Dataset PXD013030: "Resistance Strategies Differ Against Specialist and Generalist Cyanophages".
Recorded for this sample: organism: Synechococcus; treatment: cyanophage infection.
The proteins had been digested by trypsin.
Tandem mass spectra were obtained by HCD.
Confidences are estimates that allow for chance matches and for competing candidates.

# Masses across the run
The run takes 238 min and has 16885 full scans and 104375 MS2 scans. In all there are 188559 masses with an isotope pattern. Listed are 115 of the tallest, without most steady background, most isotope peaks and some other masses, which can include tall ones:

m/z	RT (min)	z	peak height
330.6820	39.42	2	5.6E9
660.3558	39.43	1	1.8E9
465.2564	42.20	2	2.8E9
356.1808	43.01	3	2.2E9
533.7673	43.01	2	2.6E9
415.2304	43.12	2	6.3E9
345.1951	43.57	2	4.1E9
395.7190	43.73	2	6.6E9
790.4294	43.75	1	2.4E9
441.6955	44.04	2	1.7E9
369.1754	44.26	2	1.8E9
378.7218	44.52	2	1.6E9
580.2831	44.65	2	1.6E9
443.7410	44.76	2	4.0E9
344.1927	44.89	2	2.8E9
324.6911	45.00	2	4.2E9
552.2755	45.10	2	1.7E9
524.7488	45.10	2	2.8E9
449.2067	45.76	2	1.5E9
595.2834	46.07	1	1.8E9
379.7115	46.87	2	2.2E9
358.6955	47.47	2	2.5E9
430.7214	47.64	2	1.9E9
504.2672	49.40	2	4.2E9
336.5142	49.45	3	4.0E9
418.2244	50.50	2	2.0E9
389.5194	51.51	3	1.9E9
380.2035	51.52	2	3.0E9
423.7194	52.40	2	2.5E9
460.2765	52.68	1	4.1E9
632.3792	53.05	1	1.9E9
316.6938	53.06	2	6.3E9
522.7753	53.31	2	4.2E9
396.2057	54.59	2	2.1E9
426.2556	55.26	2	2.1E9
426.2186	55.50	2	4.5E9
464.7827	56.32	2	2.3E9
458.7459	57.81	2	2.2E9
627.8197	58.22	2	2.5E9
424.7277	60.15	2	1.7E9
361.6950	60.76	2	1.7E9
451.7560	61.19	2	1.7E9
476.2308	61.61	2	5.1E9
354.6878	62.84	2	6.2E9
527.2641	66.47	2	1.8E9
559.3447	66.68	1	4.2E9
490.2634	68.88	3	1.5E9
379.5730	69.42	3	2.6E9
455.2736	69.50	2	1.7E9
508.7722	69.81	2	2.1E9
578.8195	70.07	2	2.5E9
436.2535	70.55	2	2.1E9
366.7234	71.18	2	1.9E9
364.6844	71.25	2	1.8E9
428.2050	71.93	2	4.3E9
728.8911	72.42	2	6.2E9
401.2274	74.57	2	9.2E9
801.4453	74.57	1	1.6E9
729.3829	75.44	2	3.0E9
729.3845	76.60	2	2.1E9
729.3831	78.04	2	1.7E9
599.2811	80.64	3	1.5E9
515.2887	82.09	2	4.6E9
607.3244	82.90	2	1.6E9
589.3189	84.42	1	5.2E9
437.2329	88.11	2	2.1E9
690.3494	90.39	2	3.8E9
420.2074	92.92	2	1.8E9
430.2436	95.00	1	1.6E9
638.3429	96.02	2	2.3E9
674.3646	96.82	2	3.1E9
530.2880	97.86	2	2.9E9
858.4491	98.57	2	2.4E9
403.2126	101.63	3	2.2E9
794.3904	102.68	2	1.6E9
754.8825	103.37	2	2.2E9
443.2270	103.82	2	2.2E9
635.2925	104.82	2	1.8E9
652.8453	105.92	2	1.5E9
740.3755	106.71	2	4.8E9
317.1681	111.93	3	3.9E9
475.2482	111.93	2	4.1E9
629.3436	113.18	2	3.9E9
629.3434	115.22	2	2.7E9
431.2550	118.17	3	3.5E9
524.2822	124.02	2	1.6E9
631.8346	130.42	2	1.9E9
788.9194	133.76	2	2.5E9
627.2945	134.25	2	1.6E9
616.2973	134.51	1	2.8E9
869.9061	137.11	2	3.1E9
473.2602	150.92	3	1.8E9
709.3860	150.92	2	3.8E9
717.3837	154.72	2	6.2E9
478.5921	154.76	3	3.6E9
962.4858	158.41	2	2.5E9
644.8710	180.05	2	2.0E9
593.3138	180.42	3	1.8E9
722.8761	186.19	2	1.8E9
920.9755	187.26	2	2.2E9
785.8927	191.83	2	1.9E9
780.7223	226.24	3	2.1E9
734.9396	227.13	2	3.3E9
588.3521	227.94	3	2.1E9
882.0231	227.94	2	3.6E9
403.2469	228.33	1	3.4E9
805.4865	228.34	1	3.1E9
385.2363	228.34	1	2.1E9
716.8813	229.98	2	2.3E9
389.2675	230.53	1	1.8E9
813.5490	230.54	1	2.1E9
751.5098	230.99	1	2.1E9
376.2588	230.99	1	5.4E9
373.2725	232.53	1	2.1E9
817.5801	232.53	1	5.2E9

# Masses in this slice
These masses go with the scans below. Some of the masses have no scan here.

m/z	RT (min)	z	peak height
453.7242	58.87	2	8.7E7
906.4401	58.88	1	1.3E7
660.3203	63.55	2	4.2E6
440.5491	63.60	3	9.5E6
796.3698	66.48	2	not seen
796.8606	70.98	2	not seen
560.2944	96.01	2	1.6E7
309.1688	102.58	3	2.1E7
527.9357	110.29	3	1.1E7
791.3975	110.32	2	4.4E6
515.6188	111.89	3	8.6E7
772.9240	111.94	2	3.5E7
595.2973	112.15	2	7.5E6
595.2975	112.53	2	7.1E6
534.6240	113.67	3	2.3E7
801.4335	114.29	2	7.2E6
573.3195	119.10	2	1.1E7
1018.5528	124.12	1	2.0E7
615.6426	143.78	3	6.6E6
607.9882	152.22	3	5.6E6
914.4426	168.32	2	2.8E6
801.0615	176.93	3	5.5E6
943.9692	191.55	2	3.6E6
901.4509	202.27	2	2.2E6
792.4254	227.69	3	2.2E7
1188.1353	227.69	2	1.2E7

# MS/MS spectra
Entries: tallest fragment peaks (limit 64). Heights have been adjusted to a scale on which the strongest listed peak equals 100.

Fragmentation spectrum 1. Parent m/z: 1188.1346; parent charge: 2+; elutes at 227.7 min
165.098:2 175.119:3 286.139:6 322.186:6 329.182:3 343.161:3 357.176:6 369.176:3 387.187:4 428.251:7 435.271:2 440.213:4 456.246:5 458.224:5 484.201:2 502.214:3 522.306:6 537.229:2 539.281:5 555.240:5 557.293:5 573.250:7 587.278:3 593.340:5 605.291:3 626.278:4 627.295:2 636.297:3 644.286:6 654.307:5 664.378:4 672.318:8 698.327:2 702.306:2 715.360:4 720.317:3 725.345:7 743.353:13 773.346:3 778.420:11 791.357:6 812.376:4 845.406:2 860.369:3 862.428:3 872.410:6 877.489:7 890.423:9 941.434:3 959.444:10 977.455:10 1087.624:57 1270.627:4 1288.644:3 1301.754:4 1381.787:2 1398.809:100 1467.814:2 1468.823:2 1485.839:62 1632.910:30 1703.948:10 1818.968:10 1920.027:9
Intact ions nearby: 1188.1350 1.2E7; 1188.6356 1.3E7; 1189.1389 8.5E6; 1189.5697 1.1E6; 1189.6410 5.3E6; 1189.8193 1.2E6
Interpretation: VADGLTDAFSPLTPIVNAASIFR
Certainty: confident
Matched peaks:
175.119 y1+
322.186 y2+
435.271 y3+
522.306 y4+
593.340 y5+
664.378 y6+
778.420 y7+
877.489 y8+
1087.624 y10+
1301.754 y12+
1398.809 y13+
1485.839 y14+
1632.910 y15+
1703.948 y16+
1818.968 y17+
1920.027 y18+
286.139 b3+
343.161 b4+
456.246 b5+
557.293 b6+
672.318 b7+
743.353 b8+
890.423 b9+
977.455 b10+
1288.644 b13+
1381.787 y13-NH3+
1468.823 y14-NH3+
539.281 b6-H2O+
654.307 b7-H2O+
725.345 b8-H2O+
872.410 b9-H2O+
959.444 b10-H2O+
1270.627 b13-H2O+
428.251 a5+
715.360 a8+
862.428 a9+
357.176 internal ADGL
387.187 internal DGLT

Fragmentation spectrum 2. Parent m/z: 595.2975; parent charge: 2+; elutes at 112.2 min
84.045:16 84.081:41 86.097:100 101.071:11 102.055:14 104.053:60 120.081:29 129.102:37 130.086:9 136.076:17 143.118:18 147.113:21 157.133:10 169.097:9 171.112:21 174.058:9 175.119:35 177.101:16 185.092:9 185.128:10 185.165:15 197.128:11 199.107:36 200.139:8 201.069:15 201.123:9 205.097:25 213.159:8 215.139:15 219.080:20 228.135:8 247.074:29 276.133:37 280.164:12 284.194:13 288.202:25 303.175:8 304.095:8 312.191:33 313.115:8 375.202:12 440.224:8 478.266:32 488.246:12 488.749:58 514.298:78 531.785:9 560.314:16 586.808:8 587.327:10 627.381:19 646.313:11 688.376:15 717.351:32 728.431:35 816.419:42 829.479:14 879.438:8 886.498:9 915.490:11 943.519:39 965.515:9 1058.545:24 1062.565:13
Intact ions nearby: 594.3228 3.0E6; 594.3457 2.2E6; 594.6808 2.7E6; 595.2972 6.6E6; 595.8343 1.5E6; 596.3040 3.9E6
Interpretation: MDGGTTLPELR
Certainty: confident
Matched peaks:
175.119 y1+
288.202 y2+
514.298 y4+
627.381 y5+
728.431 y6+
829.479 y7+
886.498 y8+
943.519 y9+
1058.545 y10+
247.074 b2+
304.095 b3+
219.080 a2+
312.191 internal TLP
84.045 imm. E-H2O
86.097 imm. L/I
102.055 imm. E
104.053 imm. M

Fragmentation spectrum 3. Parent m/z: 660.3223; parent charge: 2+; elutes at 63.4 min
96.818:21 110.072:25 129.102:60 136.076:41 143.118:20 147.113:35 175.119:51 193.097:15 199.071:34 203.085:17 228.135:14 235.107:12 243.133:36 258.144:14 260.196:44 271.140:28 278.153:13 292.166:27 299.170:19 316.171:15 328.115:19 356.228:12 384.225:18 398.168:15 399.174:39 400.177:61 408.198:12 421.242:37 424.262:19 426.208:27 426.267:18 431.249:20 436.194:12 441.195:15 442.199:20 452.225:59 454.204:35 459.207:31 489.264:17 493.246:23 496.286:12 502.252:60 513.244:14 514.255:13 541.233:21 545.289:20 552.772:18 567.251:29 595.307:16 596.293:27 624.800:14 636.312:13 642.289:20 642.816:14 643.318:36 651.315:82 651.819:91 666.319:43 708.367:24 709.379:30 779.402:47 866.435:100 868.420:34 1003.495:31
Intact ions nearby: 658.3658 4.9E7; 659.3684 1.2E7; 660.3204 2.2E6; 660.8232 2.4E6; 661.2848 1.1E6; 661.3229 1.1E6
Interpretation: AGSTHSLVDYNR
Certainty: confident
Matched peaks:
175.119 y1+
452.225 y3+
567.251 y4+
666.319 y5+
779.402 y6+
866.435 y7+
1003.495 y8+
502.252 y8++
552.772 y9++
596.293 y10++
624.800 y11++
454.204 b5+
541.233 b6+
868.420 b9+
493.246 y8-H2O++
436.194 b5-H2O+
636.312 b7-H2O+
426.208 a5+
513.244 a6+
651.315 p-H2O++
110.072 imm. H
136.076 imm. Y
651.819 p-H2O++ 13C

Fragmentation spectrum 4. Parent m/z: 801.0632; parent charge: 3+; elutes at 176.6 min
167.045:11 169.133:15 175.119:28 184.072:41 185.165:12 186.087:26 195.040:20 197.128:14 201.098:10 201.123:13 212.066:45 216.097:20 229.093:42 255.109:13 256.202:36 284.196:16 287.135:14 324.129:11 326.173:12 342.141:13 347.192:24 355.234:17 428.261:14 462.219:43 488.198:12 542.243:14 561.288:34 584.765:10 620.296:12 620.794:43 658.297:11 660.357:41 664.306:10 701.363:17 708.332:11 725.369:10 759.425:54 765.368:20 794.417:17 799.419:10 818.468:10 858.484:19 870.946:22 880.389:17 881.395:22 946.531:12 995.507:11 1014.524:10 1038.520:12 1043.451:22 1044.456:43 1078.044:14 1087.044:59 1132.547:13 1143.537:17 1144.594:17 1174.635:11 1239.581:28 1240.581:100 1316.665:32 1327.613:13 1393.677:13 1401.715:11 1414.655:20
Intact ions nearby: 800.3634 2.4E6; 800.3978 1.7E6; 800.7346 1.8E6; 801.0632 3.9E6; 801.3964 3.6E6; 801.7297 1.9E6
Interpretation: NNPSFTPHLDTGDFVVVVN(+0.98)AEK
Certainty: fairly confident
Matched peaks:
347.192 y3+
462.219 y4+
561.288 y5+
660.357 y6+
759.425 y7+
1393.677 y13+
870.946 y16++
1038.520 y19++
1087.044 y20++
229.093 b2+
1078.044 y20-H2O++
212.066 b2-NH3+
201.098 a2+

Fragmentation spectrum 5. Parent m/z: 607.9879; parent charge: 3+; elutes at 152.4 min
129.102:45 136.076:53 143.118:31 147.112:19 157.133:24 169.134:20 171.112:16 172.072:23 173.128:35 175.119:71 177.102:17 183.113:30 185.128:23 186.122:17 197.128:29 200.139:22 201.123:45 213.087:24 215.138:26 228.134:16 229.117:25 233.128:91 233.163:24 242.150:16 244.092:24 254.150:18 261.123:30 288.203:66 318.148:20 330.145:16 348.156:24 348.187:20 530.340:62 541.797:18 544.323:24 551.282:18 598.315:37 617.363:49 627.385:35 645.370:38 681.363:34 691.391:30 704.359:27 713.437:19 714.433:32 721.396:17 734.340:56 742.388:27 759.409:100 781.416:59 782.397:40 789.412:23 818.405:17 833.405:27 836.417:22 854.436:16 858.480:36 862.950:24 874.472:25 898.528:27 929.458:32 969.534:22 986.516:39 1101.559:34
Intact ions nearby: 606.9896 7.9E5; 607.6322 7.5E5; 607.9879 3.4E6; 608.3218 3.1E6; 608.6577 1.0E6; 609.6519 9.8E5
Interpretation: PYSLFLDQVNDGAVKR
Certainty: confident
Matched peaks:
175.119 y1+
530.340 y5+
645.370 y6+
759.409 y7+
858.480 y8+
1101.559 y10+
551.282 y10++
681.363 y12++
781.416 y14++
862.950 y15++
261.123 b2+
348.156 b3+
721.396 b6+
836.417 b7+
742.388 y7-NH3+
854.436 y15-NH3++
330.145 b3-H2O+
818.405 b7-H2O+
233.128 a2+
228.134 internal GAV
244.092 internal DGA
136.076 imm. Y

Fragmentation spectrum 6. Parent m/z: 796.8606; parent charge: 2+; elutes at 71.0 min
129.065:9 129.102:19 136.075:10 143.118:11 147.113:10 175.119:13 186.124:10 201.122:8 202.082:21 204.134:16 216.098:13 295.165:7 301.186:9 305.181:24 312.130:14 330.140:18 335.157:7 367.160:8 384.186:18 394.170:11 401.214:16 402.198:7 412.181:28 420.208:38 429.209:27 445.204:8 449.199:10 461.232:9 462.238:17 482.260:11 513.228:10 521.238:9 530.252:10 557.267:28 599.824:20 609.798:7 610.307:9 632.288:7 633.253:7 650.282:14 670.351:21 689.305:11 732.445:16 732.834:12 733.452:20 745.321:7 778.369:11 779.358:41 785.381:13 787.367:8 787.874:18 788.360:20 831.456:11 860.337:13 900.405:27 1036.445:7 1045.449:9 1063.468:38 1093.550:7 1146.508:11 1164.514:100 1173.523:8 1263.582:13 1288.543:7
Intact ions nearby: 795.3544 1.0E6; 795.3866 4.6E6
Interpretation: GASNVTYDDIHN(+0.98)TGK
Certainty: confident
Matched peaks:
147.113 y1+
204.134 y2+
305.181 y3+
420.208 y4+
557.267 y5+
670.351 y6+
785.381 y7+
900.405 y8+
1063.468 y9+
1164.514 y10+
1263.582 y11+
732.834 y13++
129.065 b2+
216.098 b3+
330.140 b4+
429.209 b5+
530.252 b6+
1173.523 b11+
1288.543 b12+
129.102 y1-H2O+
186.124 y2-H2O+
402.198 y4-H2O+
384.186 y7-H2O++
1045.449 y9-H2O+
1146.508 y10-H2O+
312.130 b4-H2O+
412.181 b5-NH3+
513.228 b6-NH3+
401.214 a5+
201.122 internal VT
202.082 internal SN
136.075 imm. Y

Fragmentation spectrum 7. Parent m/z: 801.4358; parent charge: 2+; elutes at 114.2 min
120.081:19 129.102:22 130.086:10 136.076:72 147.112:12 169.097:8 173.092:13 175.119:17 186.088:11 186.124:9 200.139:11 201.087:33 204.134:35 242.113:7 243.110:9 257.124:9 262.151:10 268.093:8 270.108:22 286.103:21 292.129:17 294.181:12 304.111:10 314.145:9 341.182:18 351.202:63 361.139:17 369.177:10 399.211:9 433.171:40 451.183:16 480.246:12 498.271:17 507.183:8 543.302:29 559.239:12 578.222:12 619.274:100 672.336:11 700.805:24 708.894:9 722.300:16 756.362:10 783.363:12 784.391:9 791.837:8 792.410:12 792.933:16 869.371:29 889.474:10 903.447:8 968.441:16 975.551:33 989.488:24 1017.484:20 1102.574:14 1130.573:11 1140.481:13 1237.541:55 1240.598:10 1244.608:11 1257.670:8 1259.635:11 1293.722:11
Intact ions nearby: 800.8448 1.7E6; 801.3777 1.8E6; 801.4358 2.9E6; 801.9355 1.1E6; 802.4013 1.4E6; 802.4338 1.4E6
Interpretation: GQAGQK(+57.02)PALTIGEFK
Certainty: doubtful
Matched peaks:
147.112 y1+
294.181 y2+
480.246 y4+
975.551 y9+
708.894 y13++
186.088 b2+
257.124 b3+
314.145 b4+
129.102 y1-H2O+
130.086 y1-NH3+
120.081 imm. F

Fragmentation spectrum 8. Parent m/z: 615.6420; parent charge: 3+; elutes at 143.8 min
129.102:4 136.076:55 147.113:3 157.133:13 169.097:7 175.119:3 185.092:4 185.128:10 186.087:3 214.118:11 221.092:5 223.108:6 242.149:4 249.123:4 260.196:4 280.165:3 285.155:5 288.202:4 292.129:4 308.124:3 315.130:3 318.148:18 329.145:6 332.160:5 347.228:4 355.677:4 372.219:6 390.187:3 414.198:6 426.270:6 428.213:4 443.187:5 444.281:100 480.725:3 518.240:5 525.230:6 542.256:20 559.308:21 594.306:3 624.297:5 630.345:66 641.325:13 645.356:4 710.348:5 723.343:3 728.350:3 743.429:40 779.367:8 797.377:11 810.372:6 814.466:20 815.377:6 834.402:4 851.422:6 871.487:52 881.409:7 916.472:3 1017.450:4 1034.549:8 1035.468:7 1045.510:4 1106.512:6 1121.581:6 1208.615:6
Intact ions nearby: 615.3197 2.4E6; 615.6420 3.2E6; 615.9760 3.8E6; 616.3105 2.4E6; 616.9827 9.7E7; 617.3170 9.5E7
Interpretation: QETHLELIASENFASR
Certainty: fairly confident
Matched peaks:
175.119 y1+
594.306 y5+
723.343 y6+
810.372 y7+
881.409 y8+
851.422 b7+
834.402 b7-NH3+

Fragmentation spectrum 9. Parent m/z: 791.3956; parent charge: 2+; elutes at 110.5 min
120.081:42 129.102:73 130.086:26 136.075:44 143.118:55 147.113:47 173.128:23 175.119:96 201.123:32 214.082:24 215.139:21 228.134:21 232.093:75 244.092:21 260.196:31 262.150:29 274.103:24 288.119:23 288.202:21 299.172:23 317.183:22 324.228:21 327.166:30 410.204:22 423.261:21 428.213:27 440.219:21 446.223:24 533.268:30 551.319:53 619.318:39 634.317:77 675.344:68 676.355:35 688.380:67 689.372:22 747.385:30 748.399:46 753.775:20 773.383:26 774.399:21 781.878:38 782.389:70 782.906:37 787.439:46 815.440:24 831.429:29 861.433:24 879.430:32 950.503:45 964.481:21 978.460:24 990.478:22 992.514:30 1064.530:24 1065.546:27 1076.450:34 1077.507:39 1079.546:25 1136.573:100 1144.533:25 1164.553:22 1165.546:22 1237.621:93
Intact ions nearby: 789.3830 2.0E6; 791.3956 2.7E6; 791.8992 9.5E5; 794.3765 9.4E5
Interpretation: SGSLTGEYVHGAYLK
Certainty: confident
Matched peaks:
147.113 y1+
260.196 y2+
423.261 y3+
551.319 y5+
688.380 y6+
787.439 y7+
950.503 y8+
1079.546 y9+
1136.573 y10+
1237.621 y11+
619.318 y11++
232.093 b3+
446.223 b5+
129.102 y1-H2O+
130.086 y1-NH3+
214.082 b3-H2O+
327.166 b4-H2O+
428.213 b5-H2O+
782.389 p-H2O++
288.119 internal TGE
136.075 imm. Y

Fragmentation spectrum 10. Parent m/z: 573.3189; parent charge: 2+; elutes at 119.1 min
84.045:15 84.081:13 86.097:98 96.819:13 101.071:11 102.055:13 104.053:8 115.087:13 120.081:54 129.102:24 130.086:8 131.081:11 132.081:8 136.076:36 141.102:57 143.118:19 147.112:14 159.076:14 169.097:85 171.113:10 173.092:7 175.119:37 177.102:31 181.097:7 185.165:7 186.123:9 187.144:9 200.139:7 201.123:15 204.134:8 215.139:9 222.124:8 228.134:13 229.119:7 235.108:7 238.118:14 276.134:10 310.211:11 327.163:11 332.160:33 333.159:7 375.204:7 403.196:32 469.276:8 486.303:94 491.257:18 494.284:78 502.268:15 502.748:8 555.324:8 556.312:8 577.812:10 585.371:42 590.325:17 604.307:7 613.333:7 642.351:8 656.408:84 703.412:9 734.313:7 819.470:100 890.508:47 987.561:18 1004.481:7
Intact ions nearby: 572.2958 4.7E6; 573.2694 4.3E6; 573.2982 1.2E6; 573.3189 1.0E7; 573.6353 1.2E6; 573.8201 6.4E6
Interpretation: GTPAYAVPTLR
Certainty: confident
Matched peaks:
175.119 y1+
486.303 y4+
585.371 y5+
656.408 y6+
819.470 y7+
890.508 y8+
987.561 y9+
494.284 y9++
159.076 b2+
327.163 b4+
469.276 y4-NH3+
238.118 b3-H2O+
131.081 a2+
228.134 a3+
141.102 internal PA-CO
143.118 internal AV-CO
169.097 internal PA
171.113 internal AV
187.144 internal TL-CO
215.139 internal TL
235.108 internal AY
332.160 internal PAY
403.196 internal PAYA
502.268 internal PAYAV
86.097 imm. L/I
136.076 imm. Y

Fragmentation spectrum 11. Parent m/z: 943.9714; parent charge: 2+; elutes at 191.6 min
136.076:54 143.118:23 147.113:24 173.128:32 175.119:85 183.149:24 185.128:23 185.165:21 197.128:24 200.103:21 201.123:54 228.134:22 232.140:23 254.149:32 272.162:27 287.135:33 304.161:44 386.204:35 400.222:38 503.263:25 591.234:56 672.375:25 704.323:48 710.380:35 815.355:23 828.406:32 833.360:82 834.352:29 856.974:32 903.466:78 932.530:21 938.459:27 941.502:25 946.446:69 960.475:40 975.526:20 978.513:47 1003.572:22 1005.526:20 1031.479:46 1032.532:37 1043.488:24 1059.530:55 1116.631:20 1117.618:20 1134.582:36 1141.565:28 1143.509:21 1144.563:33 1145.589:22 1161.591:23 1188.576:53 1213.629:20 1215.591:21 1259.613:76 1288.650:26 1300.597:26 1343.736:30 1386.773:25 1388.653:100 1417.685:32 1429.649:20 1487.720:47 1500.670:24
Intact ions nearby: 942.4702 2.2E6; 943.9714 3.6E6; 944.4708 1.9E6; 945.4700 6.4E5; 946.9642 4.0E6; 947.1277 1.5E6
Interpretation: ISAQVEAELIELGDDER
Certainty: confident
Matched peaks:
175.119 y1+
304.161 y2+
591.234 y5+
704.323 y6+
833.360 y7+
946.446 y8+
1059.530 y9+
1188.576 y10+
1259.613 y11+
1388.653 y12+
1487.720 y13+
201.123 b2+
272.162 b3+
400.222 b4+
828.406 b8+
941.502 b9+
287.135 y2-NH3+
815.355 y7-H2O+
254.149 b3-H2O+
173.128 a2+
200.103 internal AQ
228.134 internal QV
386.204 internal SAQV

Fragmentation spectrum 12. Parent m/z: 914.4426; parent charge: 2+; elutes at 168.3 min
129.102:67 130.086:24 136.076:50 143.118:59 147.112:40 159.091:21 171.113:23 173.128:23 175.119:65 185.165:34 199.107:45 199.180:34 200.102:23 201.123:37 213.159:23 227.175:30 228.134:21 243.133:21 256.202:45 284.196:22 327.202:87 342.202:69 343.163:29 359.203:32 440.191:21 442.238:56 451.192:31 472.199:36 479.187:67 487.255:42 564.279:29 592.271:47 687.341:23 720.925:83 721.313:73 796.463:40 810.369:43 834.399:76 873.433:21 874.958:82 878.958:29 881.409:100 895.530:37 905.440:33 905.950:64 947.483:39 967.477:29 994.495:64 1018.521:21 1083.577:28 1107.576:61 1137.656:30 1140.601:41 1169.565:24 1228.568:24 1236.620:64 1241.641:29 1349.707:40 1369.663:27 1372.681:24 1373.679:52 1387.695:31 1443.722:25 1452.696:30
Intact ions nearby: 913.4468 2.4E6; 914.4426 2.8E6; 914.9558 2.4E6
Relative to scan 8, this peptide measures about 17.03 Da lighter. Recurring here: that scan's y1+, y7+ and y8+. Shifted by that mass: that scan's b7+ to 834.399.
Interpretation: (-17.03)-QETHLELIASENFASR
Certainty: fairly confident
Matched peaks:
175.119 y1+
810.369 y7+
881.409 y8+
994.495 y9+
1107.576 y10+
1236.620 y11+
1349.707 y12+
479.187 b4+
592.271 b5+
721.313 b6+
834.399 b7+
947.483 b8+
1018.521 b9+
451.192 a4+
564.279 a5+
905.440 p-H2O++
905.950 p-H2O++ 13C

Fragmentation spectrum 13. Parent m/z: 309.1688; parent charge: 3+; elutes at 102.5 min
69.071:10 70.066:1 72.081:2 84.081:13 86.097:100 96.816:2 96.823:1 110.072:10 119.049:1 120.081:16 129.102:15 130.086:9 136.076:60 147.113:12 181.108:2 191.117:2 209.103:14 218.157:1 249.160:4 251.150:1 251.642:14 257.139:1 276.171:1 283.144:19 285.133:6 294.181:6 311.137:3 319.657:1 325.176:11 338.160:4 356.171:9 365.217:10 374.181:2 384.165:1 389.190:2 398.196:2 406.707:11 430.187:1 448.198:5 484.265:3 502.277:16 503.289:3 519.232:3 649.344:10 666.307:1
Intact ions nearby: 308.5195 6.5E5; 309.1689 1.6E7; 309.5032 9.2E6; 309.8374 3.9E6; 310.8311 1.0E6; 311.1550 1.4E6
Interpretation: IYFHAFK
Certainty: confident
Matched peaks:
147.113 y1+
294.181 y2+
365.217 y3+
502.277 y4+
251.642 y4++
649.344 y5+
325.176 y5++
406.707 y6++
129.102 y1-H2O+
130.086 y1-NH3+
276.171 y2-H2O+
484.265 y4-H2O+
398.196 y6-NH3++
249.160 a2+
181.108 internal HA-CO
209.103 internal HA
257.139 internal FH-CO
283.144 internal YF-CO
285.133 internal FH
311.137 internal YF
356.171 internal FHA
448.198 internal YFH
519.232 internal YFHA
84.081 imm. K-NH3
86.097 imm. L/I
110.072 imm. H
120.081 imm. F
136.076 imm. Y

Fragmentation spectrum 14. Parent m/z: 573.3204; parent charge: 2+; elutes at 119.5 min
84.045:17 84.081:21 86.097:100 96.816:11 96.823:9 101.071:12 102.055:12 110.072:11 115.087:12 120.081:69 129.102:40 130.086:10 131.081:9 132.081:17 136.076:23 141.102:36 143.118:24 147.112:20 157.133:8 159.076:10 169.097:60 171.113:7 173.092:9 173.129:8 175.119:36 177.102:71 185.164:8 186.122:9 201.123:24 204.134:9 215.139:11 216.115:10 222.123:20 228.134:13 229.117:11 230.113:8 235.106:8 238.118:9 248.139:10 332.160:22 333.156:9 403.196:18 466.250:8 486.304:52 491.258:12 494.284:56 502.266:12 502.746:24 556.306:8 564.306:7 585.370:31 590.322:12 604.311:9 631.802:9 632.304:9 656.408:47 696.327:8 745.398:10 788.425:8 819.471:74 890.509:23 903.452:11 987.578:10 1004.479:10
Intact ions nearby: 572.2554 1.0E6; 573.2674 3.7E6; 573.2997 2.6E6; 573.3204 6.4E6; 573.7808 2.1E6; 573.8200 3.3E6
The same precursor as scan 10 and at about the same time. The peaks in common include scan 10's b2+, y1+, y4+, y5+, y6+, y7+, y8+ and y9++.
Interpretation: GTPAYAVPTLR
Certainty: confident
Matched peaks:
175.119 y1+
486.304 y4+
585.370 y5+
656.408 y6+
819.471 y7+
890.509 y8+
494.284 y9++
159.076 b2+
238.118 b3-H2O+
131.081 a2+
228.134 a3+
332.160 internal PAY
403.196 internal PAYA
502.266 internal PAYAV
86.097 imm. L/I
136.076 imm. Y

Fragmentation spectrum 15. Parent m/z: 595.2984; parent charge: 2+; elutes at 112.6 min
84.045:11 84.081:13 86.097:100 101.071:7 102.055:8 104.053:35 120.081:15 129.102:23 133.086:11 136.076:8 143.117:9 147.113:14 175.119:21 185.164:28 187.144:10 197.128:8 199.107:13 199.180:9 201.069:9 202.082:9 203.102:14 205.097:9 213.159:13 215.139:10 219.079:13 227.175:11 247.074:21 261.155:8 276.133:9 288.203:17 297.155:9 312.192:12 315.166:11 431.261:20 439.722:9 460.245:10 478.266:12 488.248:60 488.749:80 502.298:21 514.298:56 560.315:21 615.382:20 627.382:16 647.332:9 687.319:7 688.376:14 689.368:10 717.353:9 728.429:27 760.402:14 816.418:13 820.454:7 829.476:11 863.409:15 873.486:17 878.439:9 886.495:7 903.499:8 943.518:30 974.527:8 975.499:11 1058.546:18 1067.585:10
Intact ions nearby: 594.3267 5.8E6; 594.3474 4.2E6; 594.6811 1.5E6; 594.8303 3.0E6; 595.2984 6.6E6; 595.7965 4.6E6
Same precursor as scan 2 and at about the same time. Recurring here: that scan's y2+, y4+, y5+, y6+, y7+, y8+, y9+ and y10+.
Interpretation: MDGGTTLPELR
Certainty: confident
Matched peaks:
175.119 y1+
288.203 y2+
514.298 y4+
627.382 y5+
728.429 y6+
829.476 y7+
886.495 y8+
943.518 y9+
1058.546 y10+
247.074 b2+
219.079 a2+
312.192 internal TLP
84.045 imm. E-H2O
86.097 imm. L/I
102.055 imm. E
104.053 imm. M

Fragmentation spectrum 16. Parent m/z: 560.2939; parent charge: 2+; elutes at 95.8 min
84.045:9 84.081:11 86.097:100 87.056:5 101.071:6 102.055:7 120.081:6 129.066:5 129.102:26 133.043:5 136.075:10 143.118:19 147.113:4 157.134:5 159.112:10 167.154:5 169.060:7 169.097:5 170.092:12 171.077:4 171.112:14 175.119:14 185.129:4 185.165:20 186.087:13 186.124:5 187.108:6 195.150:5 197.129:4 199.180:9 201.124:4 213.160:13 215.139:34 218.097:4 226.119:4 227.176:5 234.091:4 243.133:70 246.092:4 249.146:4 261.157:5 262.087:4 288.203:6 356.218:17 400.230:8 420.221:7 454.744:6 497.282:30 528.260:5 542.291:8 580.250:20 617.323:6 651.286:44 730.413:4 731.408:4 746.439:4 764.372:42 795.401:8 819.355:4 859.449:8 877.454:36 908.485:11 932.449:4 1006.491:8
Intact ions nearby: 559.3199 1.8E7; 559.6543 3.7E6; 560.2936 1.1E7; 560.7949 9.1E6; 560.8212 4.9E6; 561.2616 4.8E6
Interpretation: IEILAC(+57.02)GTSR
Certainty: confident
Matched peaks:
175.119 y1+
420.221 y4+
580.250 y5+
651.286 y6+
764.372 y7+
877.454 y8+
1006.491 y9+
243.133 b2+
356.218 b3+
859.449 y8-H2O+
215.139 a2+
157.134 internal LA-CO
185.129 internal LA
199.180 internal IL-CO
227.176 internal IL
84.045 imm. E-H2O
86.097 imm. L/I
102.055 imm. E
133.043 imm. C(cam)

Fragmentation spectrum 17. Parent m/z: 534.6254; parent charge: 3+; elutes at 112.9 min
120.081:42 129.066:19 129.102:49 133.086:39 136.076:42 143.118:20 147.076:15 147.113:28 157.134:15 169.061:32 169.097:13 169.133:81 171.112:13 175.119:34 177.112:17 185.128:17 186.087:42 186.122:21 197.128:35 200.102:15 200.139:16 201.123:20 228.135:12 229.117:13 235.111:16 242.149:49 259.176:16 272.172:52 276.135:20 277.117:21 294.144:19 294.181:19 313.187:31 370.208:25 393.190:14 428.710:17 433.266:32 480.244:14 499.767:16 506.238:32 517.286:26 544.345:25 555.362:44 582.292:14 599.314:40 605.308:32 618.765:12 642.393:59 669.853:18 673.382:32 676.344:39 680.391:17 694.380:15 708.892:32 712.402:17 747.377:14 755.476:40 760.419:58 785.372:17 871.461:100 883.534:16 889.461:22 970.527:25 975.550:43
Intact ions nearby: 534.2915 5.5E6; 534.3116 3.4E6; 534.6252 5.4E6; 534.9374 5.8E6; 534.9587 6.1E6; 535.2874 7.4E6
Interpretation: GQAGQK(+57.02)PALTIGEFK
Certainty: leaning
Matched peaks:
147.113 y1+
294.181 y2+
480.244 y4+
694.380 y6+
975.550 y9+
673.382 y12++
708.892 y13++
186.087 b2+
129.102 y1-H2O+
169.061 b2-NH3+
120.081 imm. F

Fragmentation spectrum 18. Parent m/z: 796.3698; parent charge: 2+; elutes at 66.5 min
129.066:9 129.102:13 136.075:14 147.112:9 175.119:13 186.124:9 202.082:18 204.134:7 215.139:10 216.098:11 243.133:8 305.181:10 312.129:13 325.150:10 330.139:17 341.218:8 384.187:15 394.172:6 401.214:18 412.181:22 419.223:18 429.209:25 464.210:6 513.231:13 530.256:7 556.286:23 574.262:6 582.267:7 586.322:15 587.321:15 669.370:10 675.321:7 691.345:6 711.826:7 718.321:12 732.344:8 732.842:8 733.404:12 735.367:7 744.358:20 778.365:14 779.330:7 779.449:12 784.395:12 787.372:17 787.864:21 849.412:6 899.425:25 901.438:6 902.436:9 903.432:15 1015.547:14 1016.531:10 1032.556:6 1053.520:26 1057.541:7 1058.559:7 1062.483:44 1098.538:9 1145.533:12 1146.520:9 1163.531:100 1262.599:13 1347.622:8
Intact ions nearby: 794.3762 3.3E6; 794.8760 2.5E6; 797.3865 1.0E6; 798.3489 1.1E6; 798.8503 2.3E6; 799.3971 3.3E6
Compared with scan 6, this peptide measures about 0.98 Da lighter. The peaks in common include that scan's b2+, b3+, b4+, b5+, b6+, y1+, y2+ and y3+. Moved by the same mass: that scan's y4+ to 419.223, y5+ to 556.286, y6+ to 669.370, y7+ to 784.395, y8+ to 899.425.
Interpretation: GASNVTYDDIHNTGK
Certainty: confident
Matched peaks:
147.112 y1+
204.134 y2+
305.181 y3+
419.223 y4+
556.286 y5+
669.370 y6+
784.395 y7+
899.425 y8+
1062.483 y9+
1163.531 y10+
582.267 y10++
1262.599 y11+
732.344 y13++
129.066 b2+
216.098 b3+
330.139 b4+
429.209 b5+
530.256 b6+
129.102 y1-H2O+
186.124 y2-H2O+
401.214 y4-H2O+
384.187 y7-NH3++
312.129 b4-H2O+
412.181 b5-NH3+
513.231 b6-NH3+
787.372 p-H2O++
787.864 p-NH3++
202.082 internal SN
136.075 imm. Y
732.842 y13++ 13C

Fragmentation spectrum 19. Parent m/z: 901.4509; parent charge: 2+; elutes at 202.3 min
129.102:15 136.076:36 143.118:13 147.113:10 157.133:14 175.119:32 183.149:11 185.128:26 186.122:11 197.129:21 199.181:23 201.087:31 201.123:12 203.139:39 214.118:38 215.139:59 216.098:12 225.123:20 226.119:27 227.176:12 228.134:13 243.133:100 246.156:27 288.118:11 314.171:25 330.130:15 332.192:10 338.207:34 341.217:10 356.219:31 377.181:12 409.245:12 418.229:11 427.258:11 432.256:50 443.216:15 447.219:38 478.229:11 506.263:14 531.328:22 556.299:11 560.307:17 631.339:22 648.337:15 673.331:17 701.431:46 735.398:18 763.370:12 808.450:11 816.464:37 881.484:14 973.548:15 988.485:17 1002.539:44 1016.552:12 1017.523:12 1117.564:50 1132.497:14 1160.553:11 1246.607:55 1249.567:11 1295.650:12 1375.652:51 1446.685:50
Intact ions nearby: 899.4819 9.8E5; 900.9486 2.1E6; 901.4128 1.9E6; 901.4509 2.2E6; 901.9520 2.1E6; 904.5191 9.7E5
Interpretation: ELLAEEDWDGLVSVAR
Certainty: confident
Matched peaks:
175.119 y1+
246.156 y2+
432.256 y4+
531.328 y5+
701.431 y7+
816.464 y8+
1002.539 y9+
1117.564 y10+
1246.607 y11+
1375.652 y12+
1446.685 y13+
243.133 b2+
356.219 b3+
427.258 b4+
556.299 b5+
225.123 b2-H2O+
338.207 b3-H2O+
409.245 b4-H2O+
215.139 a2+
157.133 internal LA-CO
185.128 internal LA
199.181 internal LL-CO
201.087 internal AE
227.176 internal LL
314.171 internal LAE
330.130 internal AEE
443.216 internal LAEE

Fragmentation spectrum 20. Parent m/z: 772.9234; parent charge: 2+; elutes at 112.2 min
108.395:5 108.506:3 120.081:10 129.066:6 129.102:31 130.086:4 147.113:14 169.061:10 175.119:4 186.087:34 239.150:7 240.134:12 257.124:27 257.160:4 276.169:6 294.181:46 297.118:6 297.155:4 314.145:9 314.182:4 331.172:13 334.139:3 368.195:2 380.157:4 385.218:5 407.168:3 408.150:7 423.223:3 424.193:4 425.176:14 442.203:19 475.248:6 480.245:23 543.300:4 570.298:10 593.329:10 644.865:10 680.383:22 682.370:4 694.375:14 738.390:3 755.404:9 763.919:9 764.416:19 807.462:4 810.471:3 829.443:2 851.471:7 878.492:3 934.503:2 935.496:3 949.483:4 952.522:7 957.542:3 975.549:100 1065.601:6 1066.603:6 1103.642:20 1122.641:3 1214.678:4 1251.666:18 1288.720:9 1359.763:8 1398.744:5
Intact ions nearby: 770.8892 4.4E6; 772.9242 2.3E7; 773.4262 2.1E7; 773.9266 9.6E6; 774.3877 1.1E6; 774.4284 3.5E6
Interpretation: GQAGQKPALTIGEFK
Certainty: confident
Matched peaks:
147.113 y1+
294.181 y2+
423.223 y3+
480.245 y4+
593.329 y5+
694.375 y6+
807.462 y7+
878.492 y8+
975.549 y9+
1103.642 y10+
1288.720 y12+
644.865 y12++
1359.763 y13+
680.383 y13++
186.087 b2+
257.124 b3+
314.145 b4+
442.203 b5+
570.298 b6+
738.390 b8+
851.471 b9+
952.522 b10+
1065.601 b11+
1251.666 b13+
1398.744 b14+
129.102 y1-H2O+
130.086 y1-NH3+
276.169 y2-H2O+
957.542 y9-H2O+
1214.678 y11-NH3+
169.061 b2-NH3+
297.118 b4-NH3+
424.193 b5-H2O+
425.176 b5-NH3+
934.503 b10-H2O+
935.496 b10-NH3+
763.919 p-H2O++
764.416 p-NH3++
129.066 internal AG
257.160 internal QK
314.182 internal GQK
334.139 internal GEF
385.218 internal AGQK
120.081 imm. F
1066.603 b11+ 13C

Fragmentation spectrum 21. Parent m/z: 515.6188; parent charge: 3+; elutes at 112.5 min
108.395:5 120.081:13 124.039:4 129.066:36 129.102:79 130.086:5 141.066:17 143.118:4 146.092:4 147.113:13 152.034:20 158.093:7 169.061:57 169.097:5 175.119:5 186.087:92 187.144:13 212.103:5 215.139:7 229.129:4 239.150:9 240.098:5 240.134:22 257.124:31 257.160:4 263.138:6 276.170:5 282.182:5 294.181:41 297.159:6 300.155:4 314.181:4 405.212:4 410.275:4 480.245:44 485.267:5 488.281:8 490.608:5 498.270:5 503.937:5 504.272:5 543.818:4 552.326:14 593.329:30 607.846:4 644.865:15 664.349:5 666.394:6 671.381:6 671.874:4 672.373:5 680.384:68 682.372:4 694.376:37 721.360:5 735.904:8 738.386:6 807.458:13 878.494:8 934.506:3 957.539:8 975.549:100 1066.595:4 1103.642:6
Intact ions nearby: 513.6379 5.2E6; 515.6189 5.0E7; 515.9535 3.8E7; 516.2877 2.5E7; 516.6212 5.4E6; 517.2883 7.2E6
The same neutral mass as scan 20, in a different charge state and at about the same time. Shared peaks include that scan's y5+, y6+, y7+, y8+, y9+, y10+, y12++ and y13++.
Interpretation: GQAGQKPALTIGEFK
Certainty: confident
Matched peaks:
147.113 y1+
294.181 y2+
480.245 y4+
593.329 y5+
694.376 y6+
807.458 y7+
878.494 y8+
975.549 y9+
488.281 y9++
1103.642 y10+
552.326 y10++
644.865 y12++
680.384 y13++
186.087 b2+
257.124 b3+
738.386 b8+
129.102 y1-H2O+
130.086 y1-NH3+
276.170 y2-H2O+
405.212 y3-H2O+
957.539 y9-H2O+
543.818 y10-NH3++
607.846 y11-NH3++
671.381 y13-H2O++
671.874 y13-NH3++
735.904 y14-NH3++
169.061 b2-NH3+
240.098 b3-NH3+
721.360 b8-NH3+
934.506 b10-H2O+
158.093 a2+
229.129 a3+
129.066 internal AG
169.097 internal PA
187.144 internal LT-CO
215.139 internal LT
257.160 internal QK
282.182 internal PAL
300.155 internal IGE
314.181 internal GQK
410.275 internal KPAL
120.081 imm. F
672.373 y13-NH3++ 13C

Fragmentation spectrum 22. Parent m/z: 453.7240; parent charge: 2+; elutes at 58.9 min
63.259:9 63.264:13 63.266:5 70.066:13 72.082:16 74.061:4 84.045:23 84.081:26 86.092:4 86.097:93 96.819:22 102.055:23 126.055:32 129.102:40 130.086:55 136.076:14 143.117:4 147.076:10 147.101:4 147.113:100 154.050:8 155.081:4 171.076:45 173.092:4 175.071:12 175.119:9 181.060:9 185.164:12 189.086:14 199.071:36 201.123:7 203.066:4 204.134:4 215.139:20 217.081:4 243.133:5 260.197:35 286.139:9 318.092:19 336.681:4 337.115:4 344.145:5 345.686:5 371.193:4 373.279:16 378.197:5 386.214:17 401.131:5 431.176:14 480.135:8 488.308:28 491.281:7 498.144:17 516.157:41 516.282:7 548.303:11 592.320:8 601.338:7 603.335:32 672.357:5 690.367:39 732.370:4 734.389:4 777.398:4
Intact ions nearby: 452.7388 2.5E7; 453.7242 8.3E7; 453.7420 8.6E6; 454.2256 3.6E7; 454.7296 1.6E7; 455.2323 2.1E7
Interpretation: ESSDDLIK
Certainty: confident
Matched peaks:
147.113 y1+
260.197 y2+
373.279 y3+
488.308 y4+
603.335 y5+
690.367 y6+
345.686 y6++
777.398 y7+
217.081 b2+
129.102 y1-H2O+
130.086 y1-NH3+
672.357 y6-H2O+
336.681 y6-H2O++
199.071 b2-H2O+
401.131 b4-H2O+
516.157 b5-H2O+
102.055 a1+
189.086 a2+
147.076 internal SS-CO
175.071 internal SS
203.066 internal SD
318.092 internal SDD
344.145 internal DDL
431.176 internal SDDL
84.045 imm. E-H2O
84.081 imm. K-NH3
86.097 imm. L/I

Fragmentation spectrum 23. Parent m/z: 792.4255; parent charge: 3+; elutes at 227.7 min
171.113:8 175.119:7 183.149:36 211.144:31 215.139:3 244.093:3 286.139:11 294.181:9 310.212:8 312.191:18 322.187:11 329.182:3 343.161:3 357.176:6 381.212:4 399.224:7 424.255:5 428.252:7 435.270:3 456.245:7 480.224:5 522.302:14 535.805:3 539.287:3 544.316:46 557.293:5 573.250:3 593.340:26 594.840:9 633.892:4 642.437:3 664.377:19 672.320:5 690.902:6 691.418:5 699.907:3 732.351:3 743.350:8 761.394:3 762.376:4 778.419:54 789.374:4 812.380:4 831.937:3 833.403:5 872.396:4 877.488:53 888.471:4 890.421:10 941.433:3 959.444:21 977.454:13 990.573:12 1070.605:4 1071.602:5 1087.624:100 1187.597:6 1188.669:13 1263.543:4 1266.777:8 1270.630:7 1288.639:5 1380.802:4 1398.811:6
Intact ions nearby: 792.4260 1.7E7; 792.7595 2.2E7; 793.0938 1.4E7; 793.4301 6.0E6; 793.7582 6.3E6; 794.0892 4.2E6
Same neutral mass as scan 1, in a different charge state and at about the same time. The peaks in common include that scan's y3+, y4+, y5+, y6+, y7+, y8+, y10+ and y13+.
Interpretation: VADGLTDAFSPLTPIVNAASIFR
Certainty: confident
Matched peaks:
175.119 y1+
322.187 y2+
435.270 y3+
522.302 y4+
593.340 y5+
664.377 y6+
778.419 y7+
877.488 y8+
990.573 y9+
1087.624 y10+
544.316 y10++
1188.669 y11+
594.840 y11++
1398.811 y13+
699.907 y13++
171.113 b2+
286.139 b3+
343.161 b4+
456.245 b5+
557.293 b6+
672.320 b7+
743.350 b8+
890.421 b9+
977.454 b10+
1187.597 b12+
1288.639 b13+
761.394 y7-NH3+
1070.605 y10-NH3+
535.805 y10-NH3++
1380.802 y13-H2O+
690.902 y13-H2O++
539.287 b6-H2O+
959.444 b10-H2O+
1270.630 b13-H2O+
428.252 a5+
183.149 internal PL-CO
211.144 internal PL
215.139 internal LT
244.093 internal ADG
294.181 internal PLT-H2O
310.212 internal PIV
312.191 internal PLT
357.176 internal ADGL
399.224 internal SPLT
424.255 internal PIVN

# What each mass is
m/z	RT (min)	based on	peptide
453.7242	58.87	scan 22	ESSDDLIK
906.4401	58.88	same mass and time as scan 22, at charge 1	ESSDDLIK
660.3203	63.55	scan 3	AGSTHSLVDYNR
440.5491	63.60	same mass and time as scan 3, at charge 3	AGSTHSLVDYNR
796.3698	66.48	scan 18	GASNVTYDDIHNTGK
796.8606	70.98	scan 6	GASNVTYDDIHN(+0.98)TGK
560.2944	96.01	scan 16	IEILAC(+57.02)GTSR
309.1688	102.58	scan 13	IYFHAFK
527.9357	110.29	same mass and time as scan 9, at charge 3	SGSLTGEYVHGAYLK
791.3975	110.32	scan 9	SGSLTGEYVHGAYLK
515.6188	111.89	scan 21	GQAGQKPALTIGEFK
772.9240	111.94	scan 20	GQAGQKPALTIGEFK
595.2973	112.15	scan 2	MDGGTTLPELR
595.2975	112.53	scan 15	MDGGTTLPELR
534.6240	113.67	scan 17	GQAGQK(+57.02)PALTIGEFK (uncertain)
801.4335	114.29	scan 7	GQAGQK(+57.02)PALTIGEFK (only a guess)
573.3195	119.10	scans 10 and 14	GTPAYAVPTLR
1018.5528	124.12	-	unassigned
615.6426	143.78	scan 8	QETHLELIASENFASR
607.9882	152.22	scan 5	PYSLFLDQVNDGAVKR
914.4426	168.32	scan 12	(-17.03)-QETHLELIASENFASR
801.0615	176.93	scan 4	NNPSFTPHLDTGDFVVVVN(+0.98)AEK
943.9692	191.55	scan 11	ISAQVEAELIELGDDER
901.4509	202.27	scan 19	ELLAEEDWDGLVSVAR
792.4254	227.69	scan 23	VADGLTDAFSPLTPIVNAASIFR
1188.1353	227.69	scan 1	VADGLTDAFSPLTPIVNAASIFR